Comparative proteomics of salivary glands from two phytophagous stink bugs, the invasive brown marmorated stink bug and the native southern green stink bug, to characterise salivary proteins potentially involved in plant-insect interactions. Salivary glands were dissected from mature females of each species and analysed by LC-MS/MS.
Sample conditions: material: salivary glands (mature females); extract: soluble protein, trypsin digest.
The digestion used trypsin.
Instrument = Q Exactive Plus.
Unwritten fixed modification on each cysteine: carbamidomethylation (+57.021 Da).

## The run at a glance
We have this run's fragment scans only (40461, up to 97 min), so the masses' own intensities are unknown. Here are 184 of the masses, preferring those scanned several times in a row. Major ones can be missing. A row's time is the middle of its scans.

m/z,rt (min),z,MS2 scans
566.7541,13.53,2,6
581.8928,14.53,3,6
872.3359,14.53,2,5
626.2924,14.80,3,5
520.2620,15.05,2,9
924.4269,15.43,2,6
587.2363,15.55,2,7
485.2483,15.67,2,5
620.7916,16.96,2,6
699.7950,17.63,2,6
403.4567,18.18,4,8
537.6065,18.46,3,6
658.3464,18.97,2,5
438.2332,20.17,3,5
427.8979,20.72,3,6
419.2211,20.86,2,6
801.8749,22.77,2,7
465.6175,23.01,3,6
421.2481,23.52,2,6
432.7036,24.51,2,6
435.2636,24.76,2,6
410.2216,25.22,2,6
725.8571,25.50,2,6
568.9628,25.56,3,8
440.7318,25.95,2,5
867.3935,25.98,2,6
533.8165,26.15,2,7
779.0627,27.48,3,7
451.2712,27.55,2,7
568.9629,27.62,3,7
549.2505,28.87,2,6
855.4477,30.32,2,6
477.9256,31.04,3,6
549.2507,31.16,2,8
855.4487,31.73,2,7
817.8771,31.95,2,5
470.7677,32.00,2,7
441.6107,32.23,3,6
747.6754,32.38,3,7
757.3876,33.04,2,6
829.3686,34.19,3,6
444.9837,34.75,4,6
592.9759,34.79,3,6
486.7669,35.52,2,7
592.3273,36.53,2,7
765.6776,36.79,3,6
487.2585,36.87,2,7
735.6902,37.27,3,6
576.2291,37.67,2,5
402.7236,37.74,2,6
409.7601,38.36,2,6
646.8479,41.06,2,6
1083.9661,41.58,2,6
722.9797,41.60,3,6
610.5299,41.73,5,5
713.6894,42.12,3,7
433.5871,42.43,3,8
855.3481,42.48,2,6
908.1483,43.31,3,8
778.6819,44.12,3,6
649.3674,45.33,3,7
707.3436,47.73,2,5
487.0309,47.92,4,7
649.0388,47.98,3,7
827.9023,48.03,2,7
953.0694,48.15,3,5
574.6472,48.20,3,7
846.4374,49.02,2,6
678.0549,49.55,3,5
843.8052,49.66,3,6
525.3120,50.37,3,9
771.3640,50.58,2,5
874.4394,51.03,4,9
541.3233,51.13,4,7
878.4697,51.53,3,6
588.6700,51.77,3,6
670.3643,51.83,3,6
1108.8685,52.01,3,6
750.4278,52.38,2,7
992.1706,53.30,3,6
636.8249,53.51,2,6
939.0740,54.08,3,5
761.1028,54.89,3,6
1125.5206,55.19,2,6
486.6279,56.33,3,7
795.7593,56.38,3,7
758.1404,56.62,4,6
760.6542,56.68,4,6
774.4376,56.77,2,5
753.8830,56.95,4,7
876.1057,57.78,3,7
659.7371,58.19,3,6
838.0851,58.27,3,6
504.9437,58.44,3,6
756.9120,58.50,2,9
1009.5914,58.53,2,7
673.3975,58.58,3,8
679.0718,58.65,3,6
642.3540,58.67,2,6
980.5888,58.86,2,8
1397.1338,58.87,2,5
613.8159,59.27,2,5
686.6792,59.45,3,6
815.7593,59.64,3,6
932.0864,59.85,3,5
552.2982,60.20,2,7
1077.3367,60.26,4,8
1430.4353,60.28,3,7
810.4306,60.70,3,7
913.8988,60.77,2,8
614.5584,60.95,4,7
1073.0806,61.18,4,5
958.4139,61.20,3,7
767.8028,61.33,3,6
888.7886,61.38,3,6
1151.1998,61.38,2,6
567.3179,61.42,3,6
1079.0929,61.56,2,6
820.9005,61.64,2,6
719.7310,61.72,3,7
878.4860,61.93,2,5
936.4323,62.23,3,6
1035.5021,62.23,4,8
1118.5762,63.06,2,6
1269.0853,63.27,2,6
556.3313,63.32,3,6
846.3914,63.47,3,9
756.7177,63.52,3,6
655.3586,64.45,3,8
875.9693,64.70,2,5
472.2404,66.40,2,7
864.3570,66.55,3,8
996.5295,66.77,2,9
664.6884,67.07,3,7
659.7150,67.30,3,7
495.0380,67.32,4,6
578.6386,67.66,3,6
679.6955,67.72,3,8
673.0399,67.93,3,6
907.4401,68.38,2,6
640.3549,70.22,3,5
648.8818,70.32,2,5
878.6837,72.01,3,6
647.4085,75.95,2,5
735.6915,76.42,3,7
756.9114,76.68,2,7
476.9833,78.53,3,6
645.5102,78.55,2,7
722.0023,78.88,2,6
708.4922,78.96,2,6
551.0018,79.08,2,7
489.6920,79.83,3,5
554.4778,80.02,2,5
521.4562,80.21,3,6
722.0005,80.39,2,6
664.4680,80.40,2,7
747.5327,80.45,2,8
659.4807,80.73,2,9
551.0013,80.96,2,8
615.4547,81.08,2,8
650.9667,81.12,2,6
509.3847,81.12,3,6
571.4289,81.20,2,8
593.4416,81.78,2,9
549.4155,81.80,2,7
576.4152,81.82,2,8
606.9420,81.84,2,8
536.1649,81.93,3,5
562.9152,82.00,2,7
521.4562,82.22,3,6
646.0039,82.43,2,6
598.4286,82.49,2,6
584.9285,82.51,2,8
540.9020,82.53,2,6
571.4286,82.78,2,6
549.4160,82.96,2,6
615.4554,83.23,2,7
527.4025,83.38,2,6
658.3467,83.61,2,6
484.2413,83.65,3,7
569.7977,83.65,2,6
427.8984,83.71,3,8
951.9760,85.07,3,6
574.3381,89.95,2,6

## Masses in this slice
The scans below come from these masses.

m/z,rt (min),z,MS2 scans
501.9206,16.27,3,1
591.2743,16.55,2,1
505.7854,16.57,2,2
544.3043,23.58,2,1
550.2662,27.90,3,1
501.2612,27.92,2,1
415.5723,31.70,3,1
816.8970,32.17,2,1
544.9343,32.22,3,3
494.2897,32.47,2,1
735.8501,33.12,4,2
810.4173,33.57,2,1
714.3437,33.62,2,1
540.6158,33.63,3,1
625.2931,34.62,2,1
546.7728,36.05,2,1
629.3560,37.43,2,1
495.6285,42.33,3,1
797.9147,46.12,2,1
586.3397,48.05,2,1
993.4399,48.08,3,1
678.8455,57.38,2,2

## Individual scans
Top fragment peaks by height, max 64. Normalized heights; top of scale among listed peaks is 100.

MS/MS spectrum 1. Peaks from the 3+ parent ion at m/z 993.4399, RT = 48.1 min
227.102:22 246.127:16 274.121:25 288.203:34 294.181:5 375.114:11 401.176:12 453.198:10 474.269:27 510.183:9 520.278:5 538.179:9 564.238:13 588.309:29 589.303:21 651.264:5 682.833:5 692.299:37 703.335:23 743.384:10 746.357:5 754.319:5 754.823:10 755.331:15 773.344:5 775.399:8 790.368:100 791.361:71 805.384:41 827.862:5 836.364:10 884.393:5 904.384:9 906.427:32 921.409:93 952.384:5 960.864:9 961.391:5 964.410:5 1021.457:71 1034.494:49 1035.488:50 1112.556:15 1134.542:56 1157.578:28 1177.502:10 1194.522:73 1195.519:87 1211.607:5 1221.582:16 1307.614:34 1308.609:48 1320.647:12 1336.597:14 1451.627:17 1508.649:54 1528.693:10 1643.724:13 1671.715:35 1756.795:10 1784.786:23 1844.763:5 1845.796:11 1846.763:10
Sequence: REDYQLTDISDDGYLCLMSDNGELR (very high, 99%)
Fragment assignments:
227.102 22 unknown
246.127 16 int LC-CO
274.121 25 int LC
288.203 34 y2
294.181 5 unknown
375.114 11 int SDDG
401.176 12 b3
453.198 10 unknown
474.269 27 y4
510.183 9 unknown
520.278 5 unknown
538.179 9 unknown
564.238 13 b4
588.309 29 y5
589.303 21 unknown
651.264 5 unknown
682.833 5 unknown
692.299 37 b5
703.335 23 y6
743.384 10 unknown
746.357 5 unknown
754.319 5 unknown
754.823 10 b13^2
755.331 15 b13^2 13C
773.344 5 y7-NH3
775.399 8 unknown
790.368 100 y7
791.361 71 unknown
805.384 41 b6
827.862 5 unknown
836.364 10 b14^2
884.393 5 b15-NH3^2
904.384 9 y8-NH3
906.427 32 b7
921.409 93 y8
952.384 5 unknown
960.864 9 unknown
961.391 5 unknown
964.410 5 b16-NH3^2
1021.457 71 b8
1034.494 49 y9
1035.488 50 unknown
1112.556 15 unknown
1134.542 56 b9
1157.578 28 unknown
1177.502 10 y10-NH3
1194.522 73 y10
1195.519 87 y10 13C
1211.607 5 unknown
1221.582 16 b10
1307.614 34 y11
1308.609 48 a11
1320.647 12 unknown
1336.597 14 b11
1451.627 17 b12
1508.649 54 b13
1528.693 10 unknown
1643.724 13 a14
1671.715 35 b14
1756.795 10 a15
1784.786 23 b15
1844.763 5 y16
1845.796 11 unknown
1846.763 10 unknown

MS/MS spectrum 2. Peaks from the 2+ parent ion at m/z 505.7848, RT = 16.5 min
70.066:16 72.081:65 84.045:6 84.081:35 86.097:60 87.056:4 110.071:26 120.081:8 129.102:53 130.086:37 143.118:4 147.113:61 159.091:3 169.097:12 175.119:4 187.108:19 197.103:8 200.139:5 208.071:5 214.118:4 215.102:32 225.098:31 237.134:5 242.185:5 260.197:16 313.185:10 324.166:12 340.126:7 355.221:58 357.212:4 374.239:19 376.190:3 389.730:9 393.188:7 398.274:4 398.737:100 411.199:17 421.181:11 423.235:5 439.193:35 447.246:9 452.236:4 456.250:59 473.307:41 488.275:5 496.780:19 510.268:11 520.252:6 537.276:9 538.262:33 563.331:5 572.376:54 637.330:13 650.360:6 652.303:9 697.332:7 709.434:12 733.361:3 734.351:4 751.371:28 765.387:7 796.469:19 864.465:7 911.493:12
Sequence: VDSHVVNIK (very high, 99%)
Fragment assignments:
70.066 16 unknown
72.081 65 Imm-V
84.045 6 unknown
84.081 35 Imm-K-NH3
86.097 60 Imm-L/I
87.056 4 Imm-N
110.071 26 Imm-H
120.081 8 unknown
129.102 53 y1-H2O
130.086 37 y1-NH3
143.118 4 unknown
147.113 61 y1
159.091 3 unknown
169.097 12 unknown
175.119 4 unknown
187.108 19 a2
197.103 8 int SH-CO
200.139 5 unknown
208.071 5 unknown
214.118 4 int VN
215.102 32 b2
225.098 31 int SH
237.134 5 int HV
242.185 5 y2-H2O
260.197 16 y2
313.185 10 int VVN
324.166 12 int SHV
340.126 7 int DSH
355.221 58 y6^2
357.212 4 y3-NH3
374.239 19 y3
376.190 3 b7^2
389.730 9 y7-H2O^2
393.188 7 unknown
398.274 4 unknown
398.737 100 y7^2
411.199 17 a4
421.181 11 b4-H2O
423.235 5 int SHVV
439.193 35 b4
447.246 9 y8-H2O^2
452.236 4 unknown
456.250 59 y8^2
473.307 41 y4
488.275 5 unknown
496.780 19 precursor-H2O^2
510.268 11 a5
520.252 6 b5-H2O
537.276 9 unknown
538.262 33 b5
563.331 5 unknown
572.376 54 y5
637.330 13 b6
650.360 6 unknown
652.303 9 unknown
697.332 7 unknown
709.434 12 y6
733.361 3 b7-H2O
734.351 4 b7-NH3
751.371 28 b7
765.387 7 unknown
796.469 19 y7
864.465 7 b8
911.493 12 y8

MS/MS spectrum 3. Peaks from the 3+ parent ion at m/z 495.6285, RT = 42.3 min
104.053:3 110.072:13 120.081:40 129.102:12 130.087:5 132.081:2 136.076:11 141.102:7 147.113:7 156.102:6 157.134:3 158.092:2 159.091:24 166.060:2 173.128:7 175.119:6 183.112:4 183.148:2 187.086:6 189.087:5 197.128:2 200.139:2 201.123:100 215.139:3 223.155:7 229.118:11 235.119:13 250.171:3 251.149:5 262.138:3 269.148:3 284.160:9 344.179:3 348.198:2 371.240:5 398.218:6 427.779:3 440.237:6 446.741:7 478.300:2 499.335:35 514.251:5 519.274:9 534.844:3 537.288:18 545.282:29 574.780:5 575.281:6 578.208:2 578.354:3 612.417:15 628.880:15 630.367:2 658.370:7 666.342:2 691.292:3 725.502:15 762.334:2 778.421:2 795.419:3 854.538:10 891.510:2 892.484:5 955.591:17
Sequence: DITSITEIIPVRK (very high, 99%)
Fragment assignments:
104.053 3 unknown
110.072 13 unknown
120.081 40 unknown
129.102 12 y1-H2O
130.087 5 y1-NH3
132.081 2 unknown
136.076 11 unknown
141.102 7 unknown
147.113 7 y1
156.102 6 unknown
157.134 3 unknown
158.092 2 unknown
159.091 24 unknown
166.060 2 unknown
173.128 7 unknown
175.119 6 unknown
183.112 4 unknown
183.148 2 unknown
187.086 6 unknown
189.087 5 int TS
197.128 2 int PV
200.139 2 unknown
201.123 100 a2
215.139 3 int IT
223.155 7 unknown
229.118 11 b2
235.119 13 unknown
250.171 3 y4^2
251.149 5 unknown
262.138 3 unknown
269.148 3 unknown
284.160 9 unknown
344.179 3 int ITE
348.198 2 unknown
371.240 5 unknown
398.218 6 unknown
427.779 3 y7^2
440.237 6 unknown
446.741 7 unknown
478.300 2 y8^2
499.335 35 y4
514.251 5 unknown
519.274 9 unknown
534.844 3 y9^2
537.288 18 unknown
545.282 29 unknown
574.780 5 unknown
575.281 6 unknown
578.208 2 unknown
578.354 3 y10^2
612.417 15 y5
628.880 15 y11^2
630.367 2 unknown
658.370 7 unknown
666.342 2 unknown
691.292 3 unknown
725.502 15 y6
762.334 2 unknown
778.421 2 unknown
795.419 3 unknown
854.538 10 y7
891.510 2 unknown
892.484 5 unknown
955.591 17 y8

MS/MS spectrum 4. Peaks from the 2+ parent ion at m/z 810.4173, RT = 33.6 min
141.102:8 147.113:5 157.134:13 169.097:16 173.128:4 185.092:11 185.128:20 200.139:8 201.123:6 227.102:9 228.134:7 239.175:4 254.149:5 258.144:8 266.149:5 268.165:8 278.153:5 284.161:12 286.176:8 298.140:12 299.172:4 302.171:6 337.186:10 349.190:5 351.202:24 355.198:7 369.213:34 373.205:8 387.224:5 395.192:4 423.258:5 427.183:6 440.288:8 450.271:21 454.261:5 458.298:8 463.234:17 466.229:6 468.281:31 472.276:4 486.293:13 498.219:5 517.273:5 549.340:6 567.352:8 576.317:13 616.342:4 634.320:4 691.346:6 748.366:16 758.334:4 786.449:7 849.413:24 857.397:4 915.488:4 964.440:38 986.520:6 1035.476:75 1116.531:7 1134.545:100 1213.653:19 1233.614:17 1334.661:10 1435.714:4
Sequence: ALTTVVADTGDINAMK (very high, 99%)
Fragment assignments:
141.102 8 unknown
147.113 5 y1
157.134 13 a2
169.097 16 unknown
173.128 4 int TV-CO
185.092 11 unknown
185.128 20 b2
200.139 8 int IN-CO
201.123 6 int TV
227.102 9 unknown
228.134 7 int IN
239.175 4 unknown
254.149 5 unknown
258.144 8 unknown
266.149 5 unknown
268.165 8 b3-H2O
278.153 5 y2
284.161 12 int TTV-H2O
286.176 8 b3
298.140 12 unknown
299.172 4 int INA
302.171 6 int TTV
337.186 10 unknown
349.190 5 y3
351.202 24 unknown
355.198 7 unknown
369.213 34 b4-H2O
373.205 8 unknown
387.224 5 b4
395.192 4 unknown
423.258 5 unknown
427.183 6 unknown
440.288 8 unknown
450.271 21 unknown
454.261 5 unknown
458.298 8 a5
463.234 17 y4
466.229 6 unknown
468.281 31 b5-H2O
472.276 4 unknown
486.293 13 b5
498.219 5 unknown
517.273 5 unknown
549.340 6 unknown
567.352 8 b6-H2O
576.317 13 y5
616.342 4 unknown
634.320 4 unknown
691.346 6 y6
748.366 16 y7
758.334 4 unknown
786.449 7 unknown
849.413 24 y8
857.397 4 unknown
915.488 4 unknown
964.440 38 y9
986.520 6 unknown
1035.476 75 y10
1116.531 7 y11-H2O
1134.545 100 y11
1213.653 19 unknown
1233.614 17 y12
1334.661 10 y13
1435.714 4 y14

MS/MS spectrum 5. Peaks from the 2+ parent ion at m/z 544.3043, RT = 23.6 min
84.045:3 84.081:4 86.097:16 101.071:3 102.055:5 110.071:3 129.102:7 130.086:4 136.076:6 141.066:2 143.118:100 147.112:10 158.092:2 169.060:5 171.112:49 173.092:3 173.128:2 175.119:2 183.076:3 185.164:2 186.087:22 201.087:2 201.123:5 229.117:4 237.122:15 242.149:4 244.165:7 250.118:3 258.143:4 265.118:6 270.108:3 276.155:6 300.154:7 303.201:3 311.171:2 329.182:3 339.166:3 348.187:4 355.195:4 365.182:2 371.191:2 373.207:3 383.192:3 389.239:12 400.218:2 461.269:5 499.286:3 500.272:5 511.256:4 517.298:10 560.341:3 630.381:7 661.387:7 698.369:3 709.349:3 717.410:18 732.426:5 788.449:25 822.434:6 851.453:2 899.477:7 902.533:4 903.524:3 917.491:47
Sequence: AVEASLQLEK (very high, 99%)
Fragment assignments:
84.045 3 Imm-E-H2O
84.081 4 Imm-K-NH3
86.097 16 Imm-L/I
101.071 3 Imm-Q
102.055 5 Imm-E
110.071 3 unknown
129.102 7 y1-H2O
130.086 4 y1-NH3
136.076 6 unknown
141.066 2 unknown
143.118 100 a2
147.112 10 y1
158.092 2 unknown
169.060 5 unknown
171.112 49 b2
173.092 3 int EA-CO
173.128 2 int SL-CO
175.119 2 unknown
183.076 3 int EA-H2O
185.164 2 unknown
186.087 22 unknown
201.087 2 int EA
201.123 5 int SL
229.117 4 int VE
237.122 15 unknown
242.149 4 int LQ
244.165 7 unknown
250.118 3 unknown
258.143 4 y2-H2O
265.118 6 unknown
270.108 3 unknown
276.155 6 y2
300.154 7 b3
303.201 3 unknown
311.171 2 int SLQ-H2O
329.182 3 int SLQ
339.166 3 unknown
348.187 4 unknown
355.195 4 unknown
365.182 2 unknown
371.191 2 b4
373.207 3 unknown
383.192 3 unknown
389.239 12 y3
400.218 2 int ASLQ
461.269 5 unknown
499.286 3 y4-H2O
500.272 5 y4-NH3
511.256 4 unknown
517.298 10 y4
560.341 3 unknown
630.381 7 y5
661.387 7 unknown
698.369 3 unknown
709.349 3 unknown
717.410 18 y6
732.426 5 unknown
788.449 25 y7
822.434 6 unknown
851.453 2 unknown
899.477 7 y8-H2O
902.533 4 unknown
903.524 3 unknown
917.491 47 y8

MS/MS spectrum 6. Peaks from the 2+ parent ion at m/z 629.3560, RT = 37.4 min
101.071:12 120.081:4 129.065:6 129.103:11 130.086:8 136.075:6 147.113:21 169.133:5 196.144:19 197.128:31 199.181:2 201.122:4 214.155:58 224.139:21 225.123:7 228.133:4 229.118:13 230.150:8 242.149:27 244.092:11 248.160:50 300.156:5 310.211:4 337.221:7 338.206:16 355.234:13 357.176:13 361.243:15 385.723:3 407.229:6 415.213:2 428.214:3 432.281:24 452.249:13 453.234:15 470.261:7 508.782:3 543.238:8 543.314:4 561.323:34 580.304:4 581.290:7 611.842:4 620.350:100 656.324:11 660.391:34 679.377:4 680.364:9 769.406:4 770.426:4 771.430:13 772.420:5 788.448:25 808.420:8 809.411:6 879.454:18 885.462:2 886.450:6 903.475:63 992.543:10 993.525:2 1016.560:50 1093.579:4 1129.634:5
Sequence: QLLDQVEAITK (very high, 99%)
Fragment assignments:
101.071 12 a1
120.081 4 unknown
129.065 6 unknown
129.103 11 y1-H2O
130.086 8 y1-NH3
136.075 6 unknown
147.113 21 y1
169.133 5 unknown
196.144 19 unknown
197.128 31 unknown
199.181 2 unknown
201.122 4 int LD-CO
214.155 58 a2
224.139 21 b2-H2O
225.123 7 b2-NH3
228.133 4 int QV
229.118 13 int LD
230.150 8 y2-H2O
242.149 27 b2
244.092 11 int DQ
248.160 50 y2
300.156 5 int VEA
310.211 4 unknown
337.221 7 b3-H2O
338.206 16 b3-NH3
355.234 13 b3
357.176 13 int LDQ
361.243 15 y3
385.723 3 y7-H2O^2
407.229 6 unknown
415.213 2 unknown
428.214 3 int QVEA
432.281 24 y4
452.249 13 unknown
453.234 15 b4-NH3
470.261 7 b4
508.782 3 y9^2
543.238 8 unknown
543.314 4 y5-H2O
561.323 34 y5
580.304 4 b5-H2O
581.290 7 b5-NH3
611.842 4 unknown
620.350 100 precursor-H2O^2
656.324 11 unknown
660.391 34 y6
679.377 4 b6-H2O
680.364 9 b6-NH3
769.406 4 unknown
770.426 4 unknown
771.430 13 y7-NH3
772.420 5 unknown
788.448 25 y7
808.420 8 b7-H2O
809.411 6 unknown
879.454 18 b8-H2O
885.462 2 y8-H2O
886.450 6 y8-NH3
903.475 63 y8
992.543 10 b9-H2O
993.525 2 b9-NH3
1016.560 50 y9
1093.579 4 b10-H2O
1129.634 5 y10

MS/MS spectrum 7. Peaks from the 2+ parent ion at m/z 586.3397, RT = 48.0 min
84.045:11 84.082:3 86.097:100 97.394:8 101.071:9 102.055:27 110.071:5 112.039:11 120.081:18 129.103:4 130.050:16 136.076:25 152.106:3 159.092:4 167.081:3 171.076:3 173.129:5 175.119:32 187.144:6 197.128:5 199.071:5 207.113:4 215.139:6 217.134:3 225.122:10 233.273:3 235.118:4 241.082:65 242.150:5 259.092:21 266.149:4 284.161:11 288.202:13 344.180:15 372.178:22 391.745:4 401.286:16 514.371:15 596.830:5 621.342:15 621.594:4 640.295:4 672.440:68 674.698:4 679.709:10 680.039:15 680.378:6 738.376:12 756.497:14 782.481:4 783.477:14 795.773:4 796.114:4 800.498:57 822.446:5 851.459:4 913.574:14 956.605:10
Sequence: (ac)-SELQSALLLR (very high, 99%)
Fragment assignments:
84.045 11 Imm-E-H2O
84.082 3 unknown
86.097 100 Imm-L/I
97.394 8 unknown
101.071 9 Imm-Q
102.055 27 a1
110.071 5 unknown
112.039 11 unknown
120.081 18 unknown
129.103 4 unknown
130.050 16 b1
136.076 25 unknown
152.106 3 unknown
159.092 4 unknown
167.081 3 unknown
171.076 3 unknown
173.129 5 unknown
175.119 32 y1
187.144 6 unknown
197.128 5 unknown
199.071 5 unknown
207.113 4 unknown
215.139 6 unknown
217.134 3 unknown
225.122 10 unknown
233.273 3 unknown
235.118 4 unknown
241.082 65 b2-H2O
242.150 5 int LQ
259.092 21 b2
266.149 4 unknown
284.161 11 unknown
288.202 13 y2
344.180 15 a3
372.178 22 b3
391.745 4 y7-H2O^2
401.286 16 y3
514.371 15 y4
596.830 5 unknown
621.342 15 unknown
621.594 4 unknown
640.295 4 b6-H2O
672.440 68 y6
674.698 4 unknown
679.709 10 unknown
680.039 15 unknown
680.378 6 unknown
738.376 12 unknown
756.497 14 unknown
782.481 4 y7-H2O
783.477 14 y7-NH3
795.773 4 unknown
796.114 4 unknown
800.498 57 y7
822.446 5 unknown
851.459 4 unknown
913.574 14 y8
956.605 10 unknown

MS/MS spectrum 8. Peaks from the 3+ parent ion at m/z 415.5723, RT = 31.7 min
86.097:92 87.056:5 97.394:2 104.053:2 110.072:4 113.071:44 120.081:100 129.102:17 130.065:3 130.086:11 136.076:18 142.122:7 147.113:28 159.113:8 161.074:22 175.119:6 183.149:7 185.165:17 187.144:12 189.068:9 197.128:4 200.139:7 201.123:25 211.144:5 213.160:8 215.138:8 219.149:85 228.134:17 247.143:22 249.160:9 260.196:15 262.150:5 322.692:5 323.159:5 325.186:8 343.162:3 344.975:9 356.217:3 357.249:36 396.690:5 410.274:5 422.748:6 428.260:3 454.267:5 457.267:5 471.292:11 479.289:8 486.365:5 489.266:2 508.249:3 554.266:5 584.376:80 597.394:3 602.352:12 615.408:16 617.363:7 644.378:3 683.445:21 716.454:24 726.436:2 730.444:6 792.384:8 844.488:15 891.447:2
Sequence: GMVLNINDLKK (high, 90%)
Fragment assignments:
86.097 92 Imm-L/I
87.056 5 Imm-N
97.394 2 unknown
104.053 2 Imm-M
110.072 4 unknown
113.071 44 unknown
120.081 100 unknown
129.102 17 y1-H2O
130.065 3 unknown
130.086 11 y1-NH3
136.076 18 unknown
142.122 7 unknown
147.113 28 y1
159.113 8 unknown
161.074 22 a2
175.119 6 unknown
183.149 7 unknown
185.165 17 unknown
187.144 12 unknown
189.068 9 b2
197.128 4 unknown
200.139 7 unknown
201.123 25 unknown
211.144 5 unknown
213.160 8 unknown
215.138 8 unknown
219.149 85 unknown
228.134 17 unknown
247.143 22 unknown
249.160 9 unknown
260.196 15 unknown
262.150 5 unknown
322.692 5 unknown
323.159 5 unknown
325.186 8 unknown
343.162 3 int IND
344.975 9 unknown
356.217 3 unknown
357.249 36 unknown
396.690 5 unknown
410.274 5 unknown
422.748 6 y7^2
428.260 3 unknown
454.267 5 unknown
457.267 5 unknown
471.292 11 unknown
479.289 8 y8^2
486.365 5 unknown
489.266 2 unknown
508.249 3 unknown
554.266 5 unknown
584.376 80 unknown
597.394 3 unknown
602.352 12 unknown
615.408 16 unknown
617.363 7 y5
644.378 3 unknown
683.445 21 unknown
716.454 24 unknown
726.436 2 unknown
730.444 6 y6
792.384 8 unknown
844.488 15 y7
891.447 2 unknown

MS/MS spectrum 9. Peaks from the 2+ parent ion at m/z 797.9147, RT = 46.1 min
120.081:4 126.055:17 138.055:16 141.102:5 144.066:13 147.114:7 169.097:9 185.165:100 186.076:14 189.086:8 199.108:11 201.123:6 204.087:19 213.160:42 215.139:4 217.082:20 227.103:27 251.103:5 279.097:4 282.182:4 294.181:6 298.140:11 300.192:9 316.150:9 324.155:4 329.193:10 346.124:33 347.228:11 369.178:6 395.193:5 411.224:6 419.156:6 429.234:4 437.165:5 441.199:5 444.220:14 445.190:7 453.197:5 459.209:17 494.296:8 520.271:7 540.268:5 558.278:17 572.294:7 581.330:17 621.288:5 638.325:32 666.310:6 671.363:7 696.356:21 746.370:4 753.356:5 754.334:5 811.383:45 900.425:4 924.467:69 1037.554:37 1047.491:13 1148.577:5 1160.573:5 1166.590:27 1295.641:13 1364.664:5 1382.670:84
Sequence: VISEEILDDSFSLK (very high, 99%)
Fragment assignments:
120.081 4 Imm-F
126.055 17 unknown
138.055 16 unknown
141.102 5 unknown
144.066 13 unknown
147.114 7 y1
169.097 9 unknown
185.165 100 a2
186.076 14 unknown
189.086 8 int SE-CO
199.108 11 unknown
201.123 6 int IS
204.087 19 unknown
213.160 42 b2
215.139 4 unknown
217.082 20 int SE
227.103 27 unknown
251.103 5 unknown
279.097 4 unknown
282.182 4 b3-H2O
294.181 6 unknown
298.140 11 unknown
300.192 9 b3
316.150 9 unknown
324.155 4 unknown
329.193 10 unknown
346.124 33 int SEE
347.228 11 y3
369.178 6 unknown
395.193 5 unknown
411.224 6 b4-H2O
419.156 6 unknown
429.234 4 b4
437.165 5 int DSFS
441.199 5 unknown
444.220 14 unknown
445.190 7 unknown
453.197 5 unknown
459.209 17 int ISEE
494.296 8 y4
520.271 7 unknown
540.268 5 b5-H2O
558.278 17 b5
572.294 7 unknown
581.330 17 y5
621.288 5 unknown
638.325 32 unknown
666.310 6 unknown
671.363 7 b6
696.356 21 y6
746.370 4 unknown
753.356 5 unknown
754.334 5 unknown
811.383 45 y7
900.425 4 unknown
924.467 69 y8
1037.554 37 y9
1047.491 13 unknown
1148.577 5 y10-H2O
1160.573 5 unknown
1166.590 27 y10
1295.641 13 y11
1364.664 5 y12-H2O
1382.670 84 y12

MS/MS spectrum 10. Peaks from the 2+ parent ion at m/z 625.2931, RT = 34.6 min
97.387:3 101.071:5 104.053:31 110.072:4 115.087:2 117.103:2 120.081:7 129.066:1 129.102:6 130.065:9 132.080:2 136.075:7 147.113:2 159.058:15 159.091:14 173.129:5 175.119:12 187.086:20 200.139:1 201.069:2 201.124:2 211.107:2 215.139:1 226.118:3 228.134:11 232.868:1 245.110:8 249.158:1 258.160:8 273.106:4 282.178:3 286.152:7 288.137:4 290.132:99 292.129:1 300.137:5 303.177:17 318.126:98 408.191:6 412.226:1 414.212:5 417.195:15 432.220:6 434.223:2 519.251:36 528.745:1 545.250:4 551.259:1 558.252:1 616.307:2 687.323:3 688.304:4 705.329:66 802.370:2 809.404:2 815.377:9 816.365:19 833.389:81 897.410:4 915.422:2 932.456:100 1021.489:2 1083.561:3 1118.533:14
Sequence: MWVQWSEQR (very high, 99%)
Fragment assignments:
97.387 3 unknown
101.071 5 Imm-Q
104.053 31 Imm-M
110.072 4 unknown
115.087 2 unknown
117.103 2 unknown
120.081 7 unknown
129.066 1 unknown
129.102 6 unknown
130.065 9 unknown
132.080 2 unknown
136.075 7 unknown
147.113 2 unknown
159.058 15 unknown
159.091 14 Imm-W
173.129 5 unknown
175.119 12 y1
187.086 20 unknown
200.139 1 int VQ-CO
201.069 2 unknown
201.124 2 unknown
211.107 2 unknown
215.139 1 unknown
226.118 3 unknown
228.134 11 int VQ
232.868 1 unknown
245.110 8 unknown
249.158 1 unknown
258.160 8 unknown
273.106 4 unknown
282.178 3 unknown
286.152 7 y2-NH3
288.137 4 unknown
290.132 99 a2
292.129 1 unknown
300.137 5 unknown
303.177 17 y2
318.126 98 b2
408.191 6 y6-H2O^2
412.226 1 unknown
414.212 5 y3-H2O
417.195 15 b3
432.220 6 y3
434.223 2 unknown
519.251 36 y4
528.745 1 unknown
545.250 4 b4
551.259 1 y8-NH3^2
558.252 1 unknown
616.307 2 unknown
687.323 3 y5-H2O
688.304 4 y5-NH3
705.329 66 y5
802.370 2 unknown
809.404 2 unknown
815.377 9 y6-H2O
816.365 19 y6-NH3
833.389 81 y6
897.410 4 unknown
915.422 2 y7-NH3
932.456 100 y7
1021.489 2 unknown
1083.561 3 unknown
1118.533 14 y8

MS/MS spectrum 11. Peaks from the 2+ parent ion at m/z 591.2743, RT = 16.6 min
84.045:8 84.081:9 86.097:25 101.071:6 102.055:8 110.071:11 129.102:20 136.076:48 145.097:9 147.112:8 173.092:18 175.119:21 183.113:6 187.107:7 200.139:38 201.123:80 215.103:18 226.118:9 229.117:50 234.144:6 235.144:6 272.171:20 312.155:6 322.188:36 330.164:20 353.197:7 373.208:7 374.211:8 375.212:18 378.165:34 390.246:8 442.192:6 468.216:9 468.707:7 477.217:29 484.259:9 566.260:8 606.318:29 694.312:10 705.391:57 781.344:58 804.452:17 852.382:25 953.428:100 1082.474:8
Sequence: VETASQEDFR (very high, 99%)
Fragment assignments:
84.045 8 Imm-E-H2O
84.081 9 unknown
86.097 25 unknown
101.071 6 Imm-Q
102.055 8 Imm-E
110.071 11 unknown
129.102 20 unknown
136.076 48 unknown
145.097 9 int TA-CO
147.112 8 unknown
173.092 18 int TA
175.119 21 y1
183.113 6 unknown
187.107 7 unknown
200.139 38 unknown
201.123 80 a2
215.103 18 unknown
226.118 9 unknown
229.117 50 b2
234.144 6 unknown
235.144 6 unknown
272.171 20 unknown
312.155 6 b3-H2O
322.188 36 y2
330.164 20 b3
353.197 7 unknown
373.208 7 unknown
374.211 8 unknown
375.212 18 unknown
378.165 34 unknown
390.246 8 unknown
442.192 6 unknown
468.216 9 y8-H2O^2
468.707 7 y8-NH3^2
477.217 29 y8^2
484.259 9 unknown
566.260 8 y4
606.318 29 unknown
694.312 10 y5
705.391 57 unknown
781.344 58 y6
804.452 17 unknown
852.382 25 y7
953.428 100 y8
1082.474 8 y9

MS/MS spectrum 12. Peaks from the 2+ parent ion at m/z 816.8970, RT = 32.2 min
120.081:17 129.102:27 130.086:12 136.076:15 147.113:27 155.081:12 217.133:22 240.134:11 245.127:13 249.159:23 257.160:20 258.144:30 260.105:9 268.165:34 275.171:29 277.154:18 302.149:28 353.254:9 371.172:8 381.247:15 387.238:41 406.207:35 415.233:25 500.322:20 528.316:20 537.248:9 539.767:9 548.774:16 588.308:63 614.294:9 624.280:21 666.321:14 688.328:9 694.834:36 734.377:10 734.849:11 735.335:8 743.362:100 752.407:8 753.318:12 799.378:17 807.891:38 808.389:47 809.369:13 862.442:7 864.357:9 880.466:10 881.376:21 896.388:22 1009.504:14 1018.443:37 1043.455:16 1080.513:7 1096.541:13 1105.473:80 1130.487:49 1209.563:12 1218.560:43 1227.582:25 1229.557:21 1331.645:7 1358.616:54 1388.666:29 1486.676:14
Sequence: FPGLLSHQESMMQK (very high, 99%)
Fragment assignments:
120.081 17 Imm-F
129.102 27 y1-H2O
130.086 12 y1-NH3
136.076 15 unknown
147.113 27 y1
155.081 12 int PG
217.133 22 a2
240.134 11 unknown
245.127 13 b2
249.159 23 unknown
257.160 20 y2-H2O
258.144 30 y2-NH3
260.105 9 int MQ
268.165 34 int PGL
275.171 29 y2
277.154 18 unknown
302.149 28 b3
353.254 9 unknown
371.172 8 unknown
381.247 15 int PGLL
387.238 41 a4
406.207 35 y3
415.233 25 b4
500.322 20 a5
528.316 20 b5
537.248 9 y4
539.767 9 b10-H2O^2
548.774 16 b10^2
588.308 63 unknown
614.294 9 b11^2
624.280 21 y5
666.321 14 y11^2
688.328 9 unknown
694.834 36 y12^2
734.377 10 unknown
734.849 11 unknown
735.335 8 b13-NH3^2
743.362 100 y13^2
752.407 8 b7
753.318 12 y6
799.378 17 unknown
807.891 38 precursor-H2O^2
808.389 47 precursor-NH3^2
809.369 13 unknown
862.442 7 unknown
864.357 9 y7-NH3
880.466 10 b8
881.376 21 y7
896.388 22 unknown
1009.504 14 b9
1018.443 37 y8
1043.455 16 unknown
1080.513 7 unknown
1096.541 13 b10
1105.473 80 y9
1130.487 49 unknown
1209.563 12 b11-H2O
1218.560 43 y10
1227.582 25 b11
1229.557 21 unknown
1331.645 7 y11
1358.616 54 b12
1388.666 29 y12
1486.676 14 b13

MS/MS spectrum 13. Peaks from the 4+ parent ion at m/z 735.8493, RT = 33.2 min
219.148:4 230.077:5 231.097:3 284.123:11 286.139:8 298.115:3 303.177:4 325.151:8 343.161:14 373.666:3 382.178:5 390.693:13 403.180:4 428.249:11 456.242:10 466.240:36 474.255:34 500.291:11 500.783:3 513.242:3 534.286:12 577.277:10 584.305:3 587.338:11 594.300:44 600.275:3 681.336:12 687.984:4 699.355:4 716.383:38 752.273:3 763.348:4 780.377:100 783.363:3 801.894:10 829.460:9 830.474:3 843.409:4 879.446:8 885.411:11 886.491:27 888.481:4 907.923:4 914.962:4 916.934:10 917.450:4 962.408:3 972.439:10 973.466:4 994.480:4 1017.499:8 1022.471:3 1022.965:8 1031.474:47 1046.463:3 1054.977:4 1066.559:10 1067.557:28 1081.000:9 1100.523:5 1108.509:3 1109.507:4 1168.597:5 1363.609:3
Sequence: not identified

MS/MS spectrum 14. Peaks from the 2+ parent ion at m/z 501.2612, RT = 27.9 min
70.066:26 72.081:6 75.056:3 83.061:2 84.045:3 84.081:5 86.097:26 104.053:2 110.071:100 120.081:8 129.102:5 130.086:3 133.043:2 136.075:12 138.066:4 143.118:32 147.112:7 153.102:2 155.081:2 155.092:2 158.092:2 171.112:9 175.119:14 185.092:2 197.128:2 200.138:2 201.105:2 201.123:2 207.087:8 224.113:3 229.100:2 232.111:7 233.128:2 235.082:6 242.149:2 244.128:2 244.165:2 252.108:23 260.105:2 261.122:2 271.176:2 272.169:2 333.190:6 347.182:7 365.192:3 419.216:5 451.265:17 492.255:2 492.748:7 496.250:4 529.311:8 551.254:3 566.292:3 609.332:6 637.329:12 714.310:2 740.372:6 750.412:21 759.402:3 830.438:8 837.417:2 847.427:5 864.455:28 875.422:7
Sequence: HNLADYLR (very high, 99%)
Fragment assignments:
70.066 26 unknown
72.081 6 unknown
75.056 3 unknown
83.061 2 unknown
84.045 3 unknown
84.081 5 unknown
86.097 26 Imm-L/I
104.053 2 unknown
110.071 100 Imm-H
120.081 8 unknown
129.102 5 unknown
130.086 3 unknown
133.043 2 unknown
136.075 12 Imm-Y
138.066 4 unknown
143.118 32 unknown
147.112 7 unknown
153.102 2 unknown
155.081 2 unknown
155.092 2 unknown
158.092 2 y1-NH3
171.112 9 unknown
175.119 14 y1
185.092 2 unknown
197.128 2 unknown
200.138 2 unknown
201.105 2 unknown
201.123 2 unknown
207.087 8 unknown
224.113 3 a2
229.100 2 unknown
232.111 7 unknown
233.128 2 unknown
235.082 6 b2-NH3
242.149 2 unknown
244.128 2 unknown
244.165 2 unknown
252.108 23 b2
260.105 2 unknown
261.122 2 unknown
271.176 2 y2-NH3
272.169 2 unknown
333.190 6 unknown
347.182 7 b3-H2O
365.192 3 b3
419.216 5 unknown
451.265 17 y3
492.255 2 precursor-H2O^2
492.748 7 precursor-NH3^2
496.250 4 unknown
529.311 8 unknown
551.254 3 b5
566.292 3 y4
609.332 6 unknown
637.329 12 y5
714.310 2 unknown
740.372 6 unknown
750.412 21 y6
759.402 3 unknown
830.438 8 unknown
837.417 2 unknown
847.427 5 y7-NH3
864.455 28 y7
875.422 7 unknown

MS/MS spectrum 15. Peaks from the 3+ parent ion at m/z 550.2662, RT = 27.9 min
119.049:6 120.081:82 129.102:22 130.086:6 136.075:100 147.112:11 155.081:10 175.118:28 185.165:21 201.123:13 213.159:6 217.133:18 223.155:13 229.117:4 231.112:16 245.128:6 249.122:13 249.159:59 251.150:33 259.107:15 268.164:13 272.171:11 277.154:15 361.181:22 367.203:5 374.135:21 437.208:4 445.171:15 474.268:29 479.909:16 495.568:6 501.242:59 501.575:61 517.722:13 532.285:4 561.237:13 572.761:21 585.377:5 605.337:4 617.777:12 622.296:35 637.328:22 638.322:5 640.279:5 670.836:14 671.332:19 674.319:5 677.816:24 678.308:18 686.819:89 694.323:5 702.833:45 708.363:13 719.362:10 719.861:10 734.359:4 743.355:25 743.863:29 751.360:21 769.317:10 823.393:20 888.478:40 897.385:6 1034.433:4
Relative to scan 12, this peptide measures about 16.00 Da heavier. Recurring here: scan 12's b2 and y1. Moved by the same mass, divided by the ion's charge: that scan's b11^2 to 622.30, y5 to 640.28, y6 to 769.32, y7 to 897.39, y8 to 1034.43.
Sequence: FPGLLSHQESM(ox)MQK (low, 50%); alternatively FPGLLSHQESMM(ox)QK (low, 45%)
Positional isomers that this scan does not fully resolve.
Fragment assignments under the best match:
119.049 6 unknown
120.081 82 Imm-F
129.102 22 y1-H2O
130.086 6 y1-NH3
136.075 100 unknown
147.112 11 y1
155.081 10 unknown
175.118 28 unknown
185.165 21 unknown
201.123 13 unknown
213.159 6 unknown
217.133 18 a2
223.155 13 unknown
229.117 4 unknown
231.112 16 unknown
245.128 6 b2
249.122 13 unknown
249.159 59 unknown
251.150 33 unknown
259.107 15 unknown
268.164 13 int PGL
272.171 11 unknown
277.154 15 unknown
361.181 22 unknown
367.203 5 unknown
374.135 21 unknown
437.208 4 unknown
445.171 15 unknown
474.268 29 unknown
479.909 16 unknown
495.568 6 unknown
501.242 59 y13^3
501.575 61 y13^3 13C
517.722 13 y8^2
532.285 4 unknown
561.237 13 y9^2
572.761 21 unknown
585.377 5 unknown
605.337 4 int PGLLSH
617.777 12 y10^2
622.296 35 b11^2
637.328 22 unknown
638.322 5 unknown
640.279 5 y5
670.836 14 y12-CH4SO^2
671.332 19 y12-CH4SO^2 13C
674.319 5 y11^2
677.816 24 unknown
678.308 18 unknown
686.819 89 unknown
694.323 5 y12-NH3^2
702.833 45 y12^2
708.363 13 unknown
719.362 10 y13-CH4SO^2
719.861 10 y13-CH4SO^2 13C
734.359 4 unknown
743.355 25 unknown
743.863 29 unknown
751.360 21 y13^2
769.317 10 y6
823.393 20 unknown
888.478 40 unknown
897.385 6 y7
1034.433 4 y8

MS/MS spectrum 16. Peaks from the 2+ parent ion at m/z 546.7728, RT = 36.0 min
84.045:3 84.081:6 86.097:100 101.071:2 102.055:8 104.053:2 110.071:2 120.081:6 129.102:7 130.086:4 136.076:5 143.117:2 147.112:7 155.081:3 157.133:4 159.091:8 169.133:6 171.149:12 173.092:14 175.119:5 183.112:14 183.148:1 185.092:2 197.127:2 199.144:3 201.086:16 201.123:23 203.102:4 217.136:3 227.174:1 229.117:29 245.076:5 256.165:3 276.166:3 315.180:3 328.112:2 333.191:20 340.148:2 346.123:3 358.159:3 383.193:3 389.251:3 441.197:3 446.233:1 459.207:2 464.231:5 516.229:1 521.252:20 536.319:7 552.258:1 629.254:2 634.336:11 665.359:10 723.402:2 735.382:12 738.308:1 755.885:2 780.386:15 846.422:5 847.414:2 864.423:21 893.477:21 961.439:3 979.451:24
Sequence: LDETLGMWK (very high, 99%)
Fragment assignments:
84.045 3 Imm-E-H2O
84.081 6 Imm-K-NH3
86.097 100 Imm-L/I
101.071 2 unknown
102.055 8 Imm-E
104.053 2 Imm-M
110.071 2 unknown
120.081 6 unknown
129.102 7 y1-H2O
130.086 4 y1-NH3
136.076 5 unknown
143.117 2 unknown
147.112 7 y1
155.081 3 unknown
157.133 4 unknown
159.091 8 Imm-W
169.133 6 unknown
171.149 12 unknown
173.092 14 unknown
175.119 5 unknown
183.112 14 unknown
183.148 1 unknown
185.092 2 unknown
197.127 2 unknown
199.144 3 unknown
201.086 16 unknown
201.123 23 a2
203.102 4 unknown
217.136 3 unknown
227.174 1 unknown
229.117 29 b2
245.076 5 int DE
256.165 3 unknown
276.166 3 unknown
315.180 3 y2-H2O
328.112 2 int DET-H2O
333.191 20 y2
340.148 2 b3-H2O
346.123 3 int DET
358.159 3 b3
383.193 3 unknown
389.251 3 unknown
441.197 3 b4-H2O
446.233 1 unknown
459.207 2 b4
464.231 5 y3
516.229 1 unknown
521.252 20 y4
536.319 7 unknown
552.258 1 unknown
629.254 2 unknown
634.336 11 y5
665.359 10 unknown
723.402 2 unknown
735.382 12 y6
738.308 1 unknown
755.885 2 unknown
780.386 15 unknown
846.422 5 y7-H2O
847.414 2 unknown
864.423 21 y7
893.477 21 unknown
961.439 3 y8-H2O
979.451 24 y8

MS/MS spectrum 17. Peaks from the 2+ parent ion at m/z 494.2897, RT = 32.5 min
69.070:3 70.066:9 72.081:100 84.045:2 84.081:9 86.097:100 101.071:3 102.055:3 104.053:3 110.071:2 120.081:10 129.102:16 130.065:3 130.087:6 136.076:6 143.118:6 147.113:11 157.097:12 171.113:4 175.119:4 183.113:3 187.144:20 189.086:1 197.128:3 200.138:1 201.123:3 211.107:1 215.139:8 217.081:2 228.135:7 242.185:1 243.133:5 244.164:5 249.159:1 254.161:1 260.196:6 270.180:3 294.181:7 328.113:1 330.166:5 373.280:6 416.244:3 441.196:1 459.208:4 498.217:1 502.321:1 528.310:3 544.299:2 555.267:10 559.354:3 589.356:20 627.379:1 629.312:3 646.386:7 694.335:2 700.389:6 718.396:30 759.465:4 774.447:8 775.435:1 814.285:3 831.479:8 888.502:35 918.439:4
Sequence: VGIESELLK (very high, 99%)
Fragment assignments:
69.070 3 unknown
70.066 9 unknown
72.081 100 Imm-V
84.045 2 Imm-E-H2O
84.081 9 Imm-K-NH3
86.097 100 Imm-L/I
101.071 3 unknown
102.055 3 Imm-E
104.053 3 unknown
110.071 2 unknown
120.081 10 unknown
129.102 16 a2
130.065 3 unknown
130.087 6 y1-NH3
136.076 6 unknown
143.118 6 int GI-CO
147.113 11 y1
157.097 12 b2
171.113 4 int GI
175.119 4 unknown
183.113 3 unknown
187.144 20 unknown
189.086 1 int ES-CO
197.128 3 unknown
200.138 1 unknown
201.123 3 unknown
211.107 1 unknown
215.139 8 int IE-CO
217.081 2 int ES
228.135 7 unknown
242.185 1 a3
243.133 5 int IE
244.164 5 unknown
249.159 1 unknown
254.161 1 unknown
260.196 6 y2
270.180 3 b3
294.181 7 unknown
328.113 1 unknown
330.166 5 int IES
373.280 6 y3
416.244 3 y7^2
441.196 1 unknown
459.208 4 int IESE
498.217 1 unknown
502.321 1 y4
528.310 3 unknown
544.299 2 unknown
555.267 10 unknown
559.354 3 unknown
589.356 20 y5
627.379 1 unknown
629.312 3 unknown
646.386 7 unknown
694.335 2 unknown
700.389 6 y6-H2O
718.396 30 y6
759.465 4 unknown
774.447 8 unknown
775.435 1 unknown
814.285 3 unknown
831.479 8 y7
888.502 35 y8
918.439 4 unknown

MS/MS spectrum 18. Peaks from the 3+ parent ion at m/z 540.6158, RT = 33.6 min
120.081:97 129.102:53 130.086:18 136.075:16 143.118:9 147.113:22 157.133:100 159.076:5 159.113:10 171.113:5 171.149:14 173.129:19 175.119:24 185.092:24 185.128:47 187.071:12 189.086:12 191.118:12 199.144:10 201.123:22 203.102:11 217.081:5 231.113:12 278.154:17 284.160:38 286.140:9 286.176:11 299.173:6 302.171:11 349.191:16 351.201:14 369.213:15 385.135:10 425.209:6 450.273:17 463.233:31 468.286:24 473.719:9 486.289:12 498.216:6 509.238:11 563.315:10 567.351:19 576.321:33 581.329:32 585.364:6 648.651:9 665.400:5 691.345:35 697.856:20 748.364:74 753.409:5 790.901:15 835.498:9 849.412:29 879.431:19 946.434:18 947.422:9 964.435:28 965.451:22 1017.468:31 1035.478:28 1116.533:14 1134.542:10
The same neutral mass as scan 4, at another charge and at about the same time. Shared peaks include scan 4's y4, y5, y6, y7, y8, y9, y10 and y11.
Sequence: ALTTVVADTGDINAMK (very high, 99%)
Fragment assignments:
120.081 97 unknown
129.102 53 y1-H2O
130.086 18 y1-NH3
136.075 16 unknown
143.118 9 int VA-CO
147.113 22 y1
157.133 100 a2
159.076 5 int TG
159.113 10 unknown
171.113 5 int VA
171.149 14 int VV-CO
173.129 19 int TV-CO
175.119 24 unknown
185.092 24 int TT-H2O
185.128 47 b2
187.071 12 int AD
189.086 12 int DT-CO
191.118 12 unknown
199.144 10 int VV
201.123 22 int TV
203.102 11 int TT
217.081 5 int DT
231.113 12 unknown
278.154 17 y2
284.160 38 int TTV-H2O
286.140 9 int VAD
286.176 11 b3
299.173 6 int INA
302.171 11 int TTV
349.191 16 y3
351.201 14 unknown
369.213 15 b4-H2O
385.135 10 unknown
425.209 6 y8^2
450.273 17 unknown
463.233 31 y4
468.286 24 b5-H2O
473.719 9 y9-H2O^2
486.289 12 b5
498.216 6 unknown
509.238 11 y10-H2O^2
563.315 10 unknown
567.351 19 b6-H2O
576.321 33 y5
581.329 32 unknown
585.364 6 b6
648.651 9 unknown
665.400 5 unknown
691.345 35 y6
697.856 20 unknown
748.364 74 y7
753.409 5 b8-H2O
790.901 15 unknown
835.498 9 unknown
849.412 29 y8
879.431 19 unknown
946.434 18 y9-H2O
947.422 9 y9-NH3
964.435 28 y9
965.451 22 unknown
1017.468 31 y10-H2O
1035.478 28 y10
1116.533 14 y11-H2O
1134.542 10 y11

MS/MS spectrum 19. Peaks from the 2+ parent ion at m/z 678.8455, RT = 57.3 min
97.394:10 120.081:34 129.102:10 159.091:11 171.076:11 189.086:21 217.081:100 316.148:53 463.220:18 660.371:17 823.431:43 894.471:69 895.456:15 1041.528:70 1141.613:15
Sequence: TDVFAYIDWVK (very high, 99%)
Fragment assignments:
97.394 10 unknown
120.081 34 Imm-F
129.102 10 y1-H2O
159.091 11 Imm-W
171.076 11 unknown
189.086 21 a2
217.081 100 b2
316.148 53 b3
463.220 18 b4
660.371 17 y5
823.431 43 y6
894.471 69 y7
895.456 15 unknown
1041.528 70 y8
1141.613 15 unknown

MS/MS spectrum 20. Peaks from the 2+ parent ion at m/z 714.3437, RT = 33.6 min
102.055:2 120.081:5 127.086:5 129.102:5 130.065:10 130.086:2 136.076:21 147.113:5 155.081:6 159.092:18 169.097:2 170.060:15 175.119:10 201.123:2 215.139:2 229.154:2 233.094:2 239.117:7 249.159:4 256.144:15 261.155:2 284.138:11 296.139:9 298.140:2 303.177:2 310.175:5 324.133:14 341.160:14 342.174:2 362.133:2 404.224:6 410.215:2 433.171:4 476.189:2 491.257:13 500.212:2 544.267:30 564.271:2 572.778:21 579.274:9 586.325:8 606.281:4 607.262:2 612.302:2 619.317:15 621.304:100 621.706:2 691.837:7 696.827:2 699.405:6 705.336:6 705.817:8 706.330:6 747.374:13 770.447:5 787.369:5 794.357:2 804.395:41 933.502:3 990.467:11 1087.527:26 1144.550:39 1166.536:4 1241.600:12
Sequence: WPGPWGQQSTQR (very high, 99%)
Fragment assignments:
102.055 2 unknown
120.081 5 unknown
127.086 5 int PG-CO
129.102 5 unknown
130.065 10 unknown
130.086 2 unknown
136.076 21 unknown
147.113 5 unknown
155.081 6 int PG
159.092 18 Imm-W
169.097 2 unknown
170.060 15 unknown
175.119 10 y1
201.123 2 unknown
215.139 2 unknown
229.154 2 unknown
233.094 2 unknown
239.117 7 unknown
249.159 4 unknown
256.144 15 a2
261.155 2 unknown
284.138 11 b2
296.139 9 unknown
298.140 2 unknown
303.177 2 y2
310.175 5 unknown
324.133 14 unknown
341.160 14 b3
342.174 2 unknown
362.133 2 unknown
404.224 6 y3
410.215 2 unknown
433.171 4 unknown
476.189 2 unknown
491.257 13 y4
500.212 2 unknown
544.267 30 y9^2
564.271 2 unknown
572.778 21 y10^2
579.274 9 unknown
586.325 8 unknown
606.281 4 b5-H2O
607.262 2 unknown
612.302 2 y11-H2O^2
619.317 15 y5
621.304 100 y11^2
621.706 2 unknown
691.837 7 unknown
696.827 2 unknown
699.405 6 unknown
705.336 6 precursor-H2O^2
705.817 8 unknown
706.330 6 unknown
747.374 13 y6
770.447 5 unknown
787.369 5 y7-NH3
794.357 2 unknown
804.395 41 y7
933.502 3 unknown
990.467 11 y8
1087.527 26 y9
1144.550 39 y10
1166.536 4 unknown
1241.600 12 y11

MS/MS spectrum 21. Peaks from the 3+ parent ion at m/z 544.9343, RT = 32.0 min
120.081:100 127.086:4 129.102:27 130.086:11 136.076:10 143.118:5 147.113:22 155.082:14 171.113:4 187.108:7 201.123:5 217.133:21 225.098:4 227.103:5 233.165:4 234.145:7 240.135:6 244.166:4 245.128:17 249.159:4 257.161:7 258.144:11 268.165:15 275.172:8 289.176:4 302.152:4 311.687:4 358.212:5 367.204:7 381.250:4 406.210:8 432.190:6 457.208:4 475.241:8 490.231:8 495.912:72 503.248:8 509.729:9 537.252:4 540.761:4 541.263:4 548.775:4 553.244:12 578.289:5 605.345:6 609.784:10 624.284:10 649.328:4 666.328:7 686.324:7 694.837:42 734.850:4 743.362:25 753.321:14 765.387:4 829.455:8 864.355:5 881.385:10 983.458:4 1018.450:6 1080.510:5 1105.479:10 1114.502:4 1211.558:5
Same neutral mass as scan 12, at another charge and at about the same time. Shared peaks include scan 12's y5, y6, y7, y8, y9, y11^2, y12^2 and y13^2.
Sequence: FPGLLSHQESMMQK (very high, 99%)
Fragment assignments:
120.081 100 Imm-F
127.086 4 int PG-CO
129.102 27 y1-H2O
130.086 11 y1-NH3
136.076 10 unknown
143.118 5 int GL-CO
147.113 22 y1
155.082 14 int PG
171.113 4 int GL
187.108 7 unknown
201.123 5 int LS
217.133 21 a2
225.098 4 int SH
227.103 5 unknown
233.165 4 unknown
234.145 7 unknown
240.135 6 unknown
244.166 4 unknown
245.128 17 b2
249.159 4 unknown
257.161 7 y2-H2O
258.144 11 y2-NH3
268.165 15 int PGL
275.172 8 y2
289.176 4 unknown
302.152 4 b3
311.687 4 unknown
358.212 5 unknown
367.204 7 unknown
381.250 4 int PGLL
406.210 8 y3
432.190 6 y7-H2O^2
457.208 4 unknown
475.241 8 unknown
490.231 8 unknown
495.912 72 y13^3
503.248 8 unknown
509.729 9 y8^2
537.252 4 y4
540.761 4 unknown
541.263 4 unknown
548.775 4 b10^2
553.244 12 y9^2
578.289 5 unknown
605.345 6 int PGLLSH
609.784 10 y10^2
624.284 10 y5
649.328 4 unknown
666.328 7 y11^2
686.324 7 y12-NH3^2
694.837 42 y12^2
734.850 4 unknown
743.362 25 y13^2
753.321 14 y6
765.387 4 unknown
829.455 8 unknown
864.355 5 y7-NH3
881.385 10 y7
983.458 4 unknown
1018.450 6 y8
1080.510 5 unknown
1105.479 10 y9
1114.502 4 unknown
1211.558 5 unknown

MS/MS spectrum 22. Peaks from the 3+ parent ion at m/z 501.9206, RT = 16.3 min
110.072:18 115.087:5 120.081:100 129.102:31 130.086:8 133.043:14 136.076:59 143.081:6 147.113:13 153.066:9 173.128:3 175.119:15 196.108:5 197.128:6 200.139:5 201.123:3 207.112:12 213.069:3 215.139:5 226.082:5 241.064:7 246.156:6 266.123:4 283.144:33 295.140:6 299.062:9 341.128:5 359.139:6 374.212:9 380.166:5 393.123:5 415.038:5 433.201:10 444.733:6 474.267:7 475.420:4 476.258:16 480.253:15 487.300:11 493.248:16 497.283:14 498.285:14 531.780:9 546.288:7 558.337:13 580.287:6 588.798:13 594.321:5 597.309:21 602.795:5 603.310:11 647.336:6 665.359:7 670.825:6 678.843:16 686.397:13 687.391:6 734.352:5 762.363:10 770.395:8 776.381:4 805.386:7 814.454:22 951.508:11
Sequence: FYNQHQQALQAR (very high, 99%)
Fragment assignments:
110.072 18 Imm-H
115.087 5 unknown
120.081 100 Imm-F
129.102 31 unknown
130.086 8 unknown
133.043 14 unknown
136.076 59 Imm-Y
143.081 6 unknown
147.113 13 unknown
153.066 9 unknown
173.128 3 unknown
175.119 15 y1
196.108 5 unknown
197.128 6 unknown
200.139 5 unknown
201.123 3 unknown
207.112 12 unknown
213.069 3 unknown
215.139 5 unknown
226.082 5 unknown
241.064 7 unknown
246.156 6 y2
266.123 4 int QH
283.144 33 a2
295.140 6 unknown
299.062 9 unknown
341.128 5 unknown
359.139 6 unknown
374.212 9 y3
380.166 5 int NQH
393.123 5 unknown
415.038 5 unknown
433.201 10 unknown
444.733 6 unknown
474.267 7 unknown
475.420 4 unknown
476.258 16 y8^2
480.253 15 unknown
487.300 11 y4
493.248 16 unknown
497.283 14 unknown
498.285 14 unknown
531.780 9 y9-NH3^2
546.288 7 unknown
558.337 13 y5
580.287 6 unknown
588.798 13 y10-NH3^2
594.321 5 unknown
597.309 21 y10^2
602.795 5 unknown
603.310 11 unknown
647.336 6 unknown
665.359 7 unknown
670.825 6 unknown
678.843 16 y11^2
686.397 13 y6
687.391 6 unknown
734.352 5 unknown
762.363 10 unknown
770.395 8 unknown
776.381 4 unknown
805.386 7 unknown
814.454 22 y7
951.508 11 y8

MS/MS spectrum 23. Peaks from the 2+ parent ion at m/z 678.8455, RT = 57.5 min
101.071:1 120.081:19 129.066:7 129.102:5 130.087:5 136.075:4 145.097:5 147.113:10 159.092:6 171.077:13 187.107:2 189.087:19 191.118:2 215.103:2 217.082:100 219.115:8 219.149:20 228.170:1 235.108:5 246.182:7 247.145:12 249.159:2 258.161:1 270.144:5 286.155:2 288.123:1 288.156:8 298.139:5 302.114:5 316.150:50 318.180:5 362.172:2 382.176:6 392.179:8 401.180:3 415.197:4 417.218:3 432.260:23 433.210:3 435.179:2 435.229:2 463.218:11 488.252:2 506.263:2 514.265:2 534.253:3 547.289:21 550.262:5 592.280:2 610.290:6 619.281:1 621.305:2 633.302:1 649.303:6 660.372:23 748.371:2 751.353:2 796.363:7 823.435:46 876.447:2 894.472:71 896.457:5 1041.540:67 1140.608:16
The same precursor as scan 19 and at about the same time. Shared peaks include scan 19's b2, b3, b4, y5, y6, y7 and y8.
Sequence: TDVFAYIDWVK (very high, 99%)
Fragment assignments:
101.071 1 unknown
120.081 19 Imm-F
129.066 7 unknown
129.102 5 y1-H2O
130.087 5 y1-NH3
136.075 4 Imm-Y
145.097 5 unknown
147.113 10 y1
159.092 6 Imm-W
171.077 13 unknown
187.107 2 int DV-CO
189.087 19 a2
191.118 2 int FA-CO
215.103 2 int DV
217.082 100 b2
219.115 8 int FA
219.149 20 int VF-CO
228.170 1 y2-H2O
235.108 5 int AY
246.182 7 y2
247.145 12 int VF
249.159 2 unknown
258.161 1 int WV-CO
270.144 5 unknown
286.155 2 int WV
288.123 1 unknown
288.156 8 a3
298.139 5 b3-H2O
302.114 5 int DW
316.150 50 b3
318.180 5 int VFA
362.172 2 int DVF
382.176 6 int FAY
392.179 8 int YID
401.180 3 int DWV
415.197 4 int IDW
417.218 3 unknown
432.260 23 y3
433.210 3 int DVFA
435.179 2 unknown
435.229 2 unknown
463.218 11 b4
488.252 2 unknown
506.263 2 a5
514.265 2 int IDWV
534.253 3 b5
547.289 21 y4
550.262 5 unknown
592.280 2 unknown
610.290 6 unknown
619.281 1 unknown
621.305 2 unknown
633.302 1 unknown
649.303 6 unknown
660.372 23 y5
748.371 2 unknown
751.353 2 unknown
796.363 7 unknown
823.435 46 y6
876.447 2 unknown
894.472 71 y7
896.457 5 unknown
1041.540 67 y8
1140.608 16 y9

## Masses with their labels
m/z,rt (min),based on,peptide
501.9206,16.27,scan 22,FYNQHQQALQAR
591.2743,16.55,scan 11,VETASQEDFR
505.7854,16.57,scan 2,VDSHVVNIK
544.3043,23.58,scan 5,AVEASLQLEK
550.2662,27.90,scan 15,FPGLLSHQESM(ox)MQK (site uncertain)
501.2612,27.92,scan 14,HNLADYLR
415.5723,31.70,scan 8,GMVLNINDLKK
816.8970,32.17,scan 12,FPGLLSHQESMMQK
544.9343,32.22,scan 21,FPGLLSHQESMMQK
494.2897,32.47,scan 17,VGIESELLK
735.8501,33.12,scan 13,no label
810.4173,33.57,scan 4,ALTTVVADTGDINAMK
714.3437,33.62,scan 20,WPGPWGQQSTQR
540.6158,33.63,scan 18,ALTTVVADTGDINAMK
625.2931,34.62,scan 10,MWVQWSEQR
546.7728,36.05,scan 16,LDETLGMWK
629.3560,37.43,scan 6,QLLDQVEAITK
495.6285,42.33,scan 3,DITSITEIIPVRK
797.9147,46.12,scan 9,VISEEILDDSFSLK
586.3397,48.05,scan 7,(ac)-SELQSALLLR
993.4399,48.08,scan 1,REDYQLTDISDDGYLCLMSDNGELR
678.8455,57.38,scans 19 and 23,TDVFAYIDWVK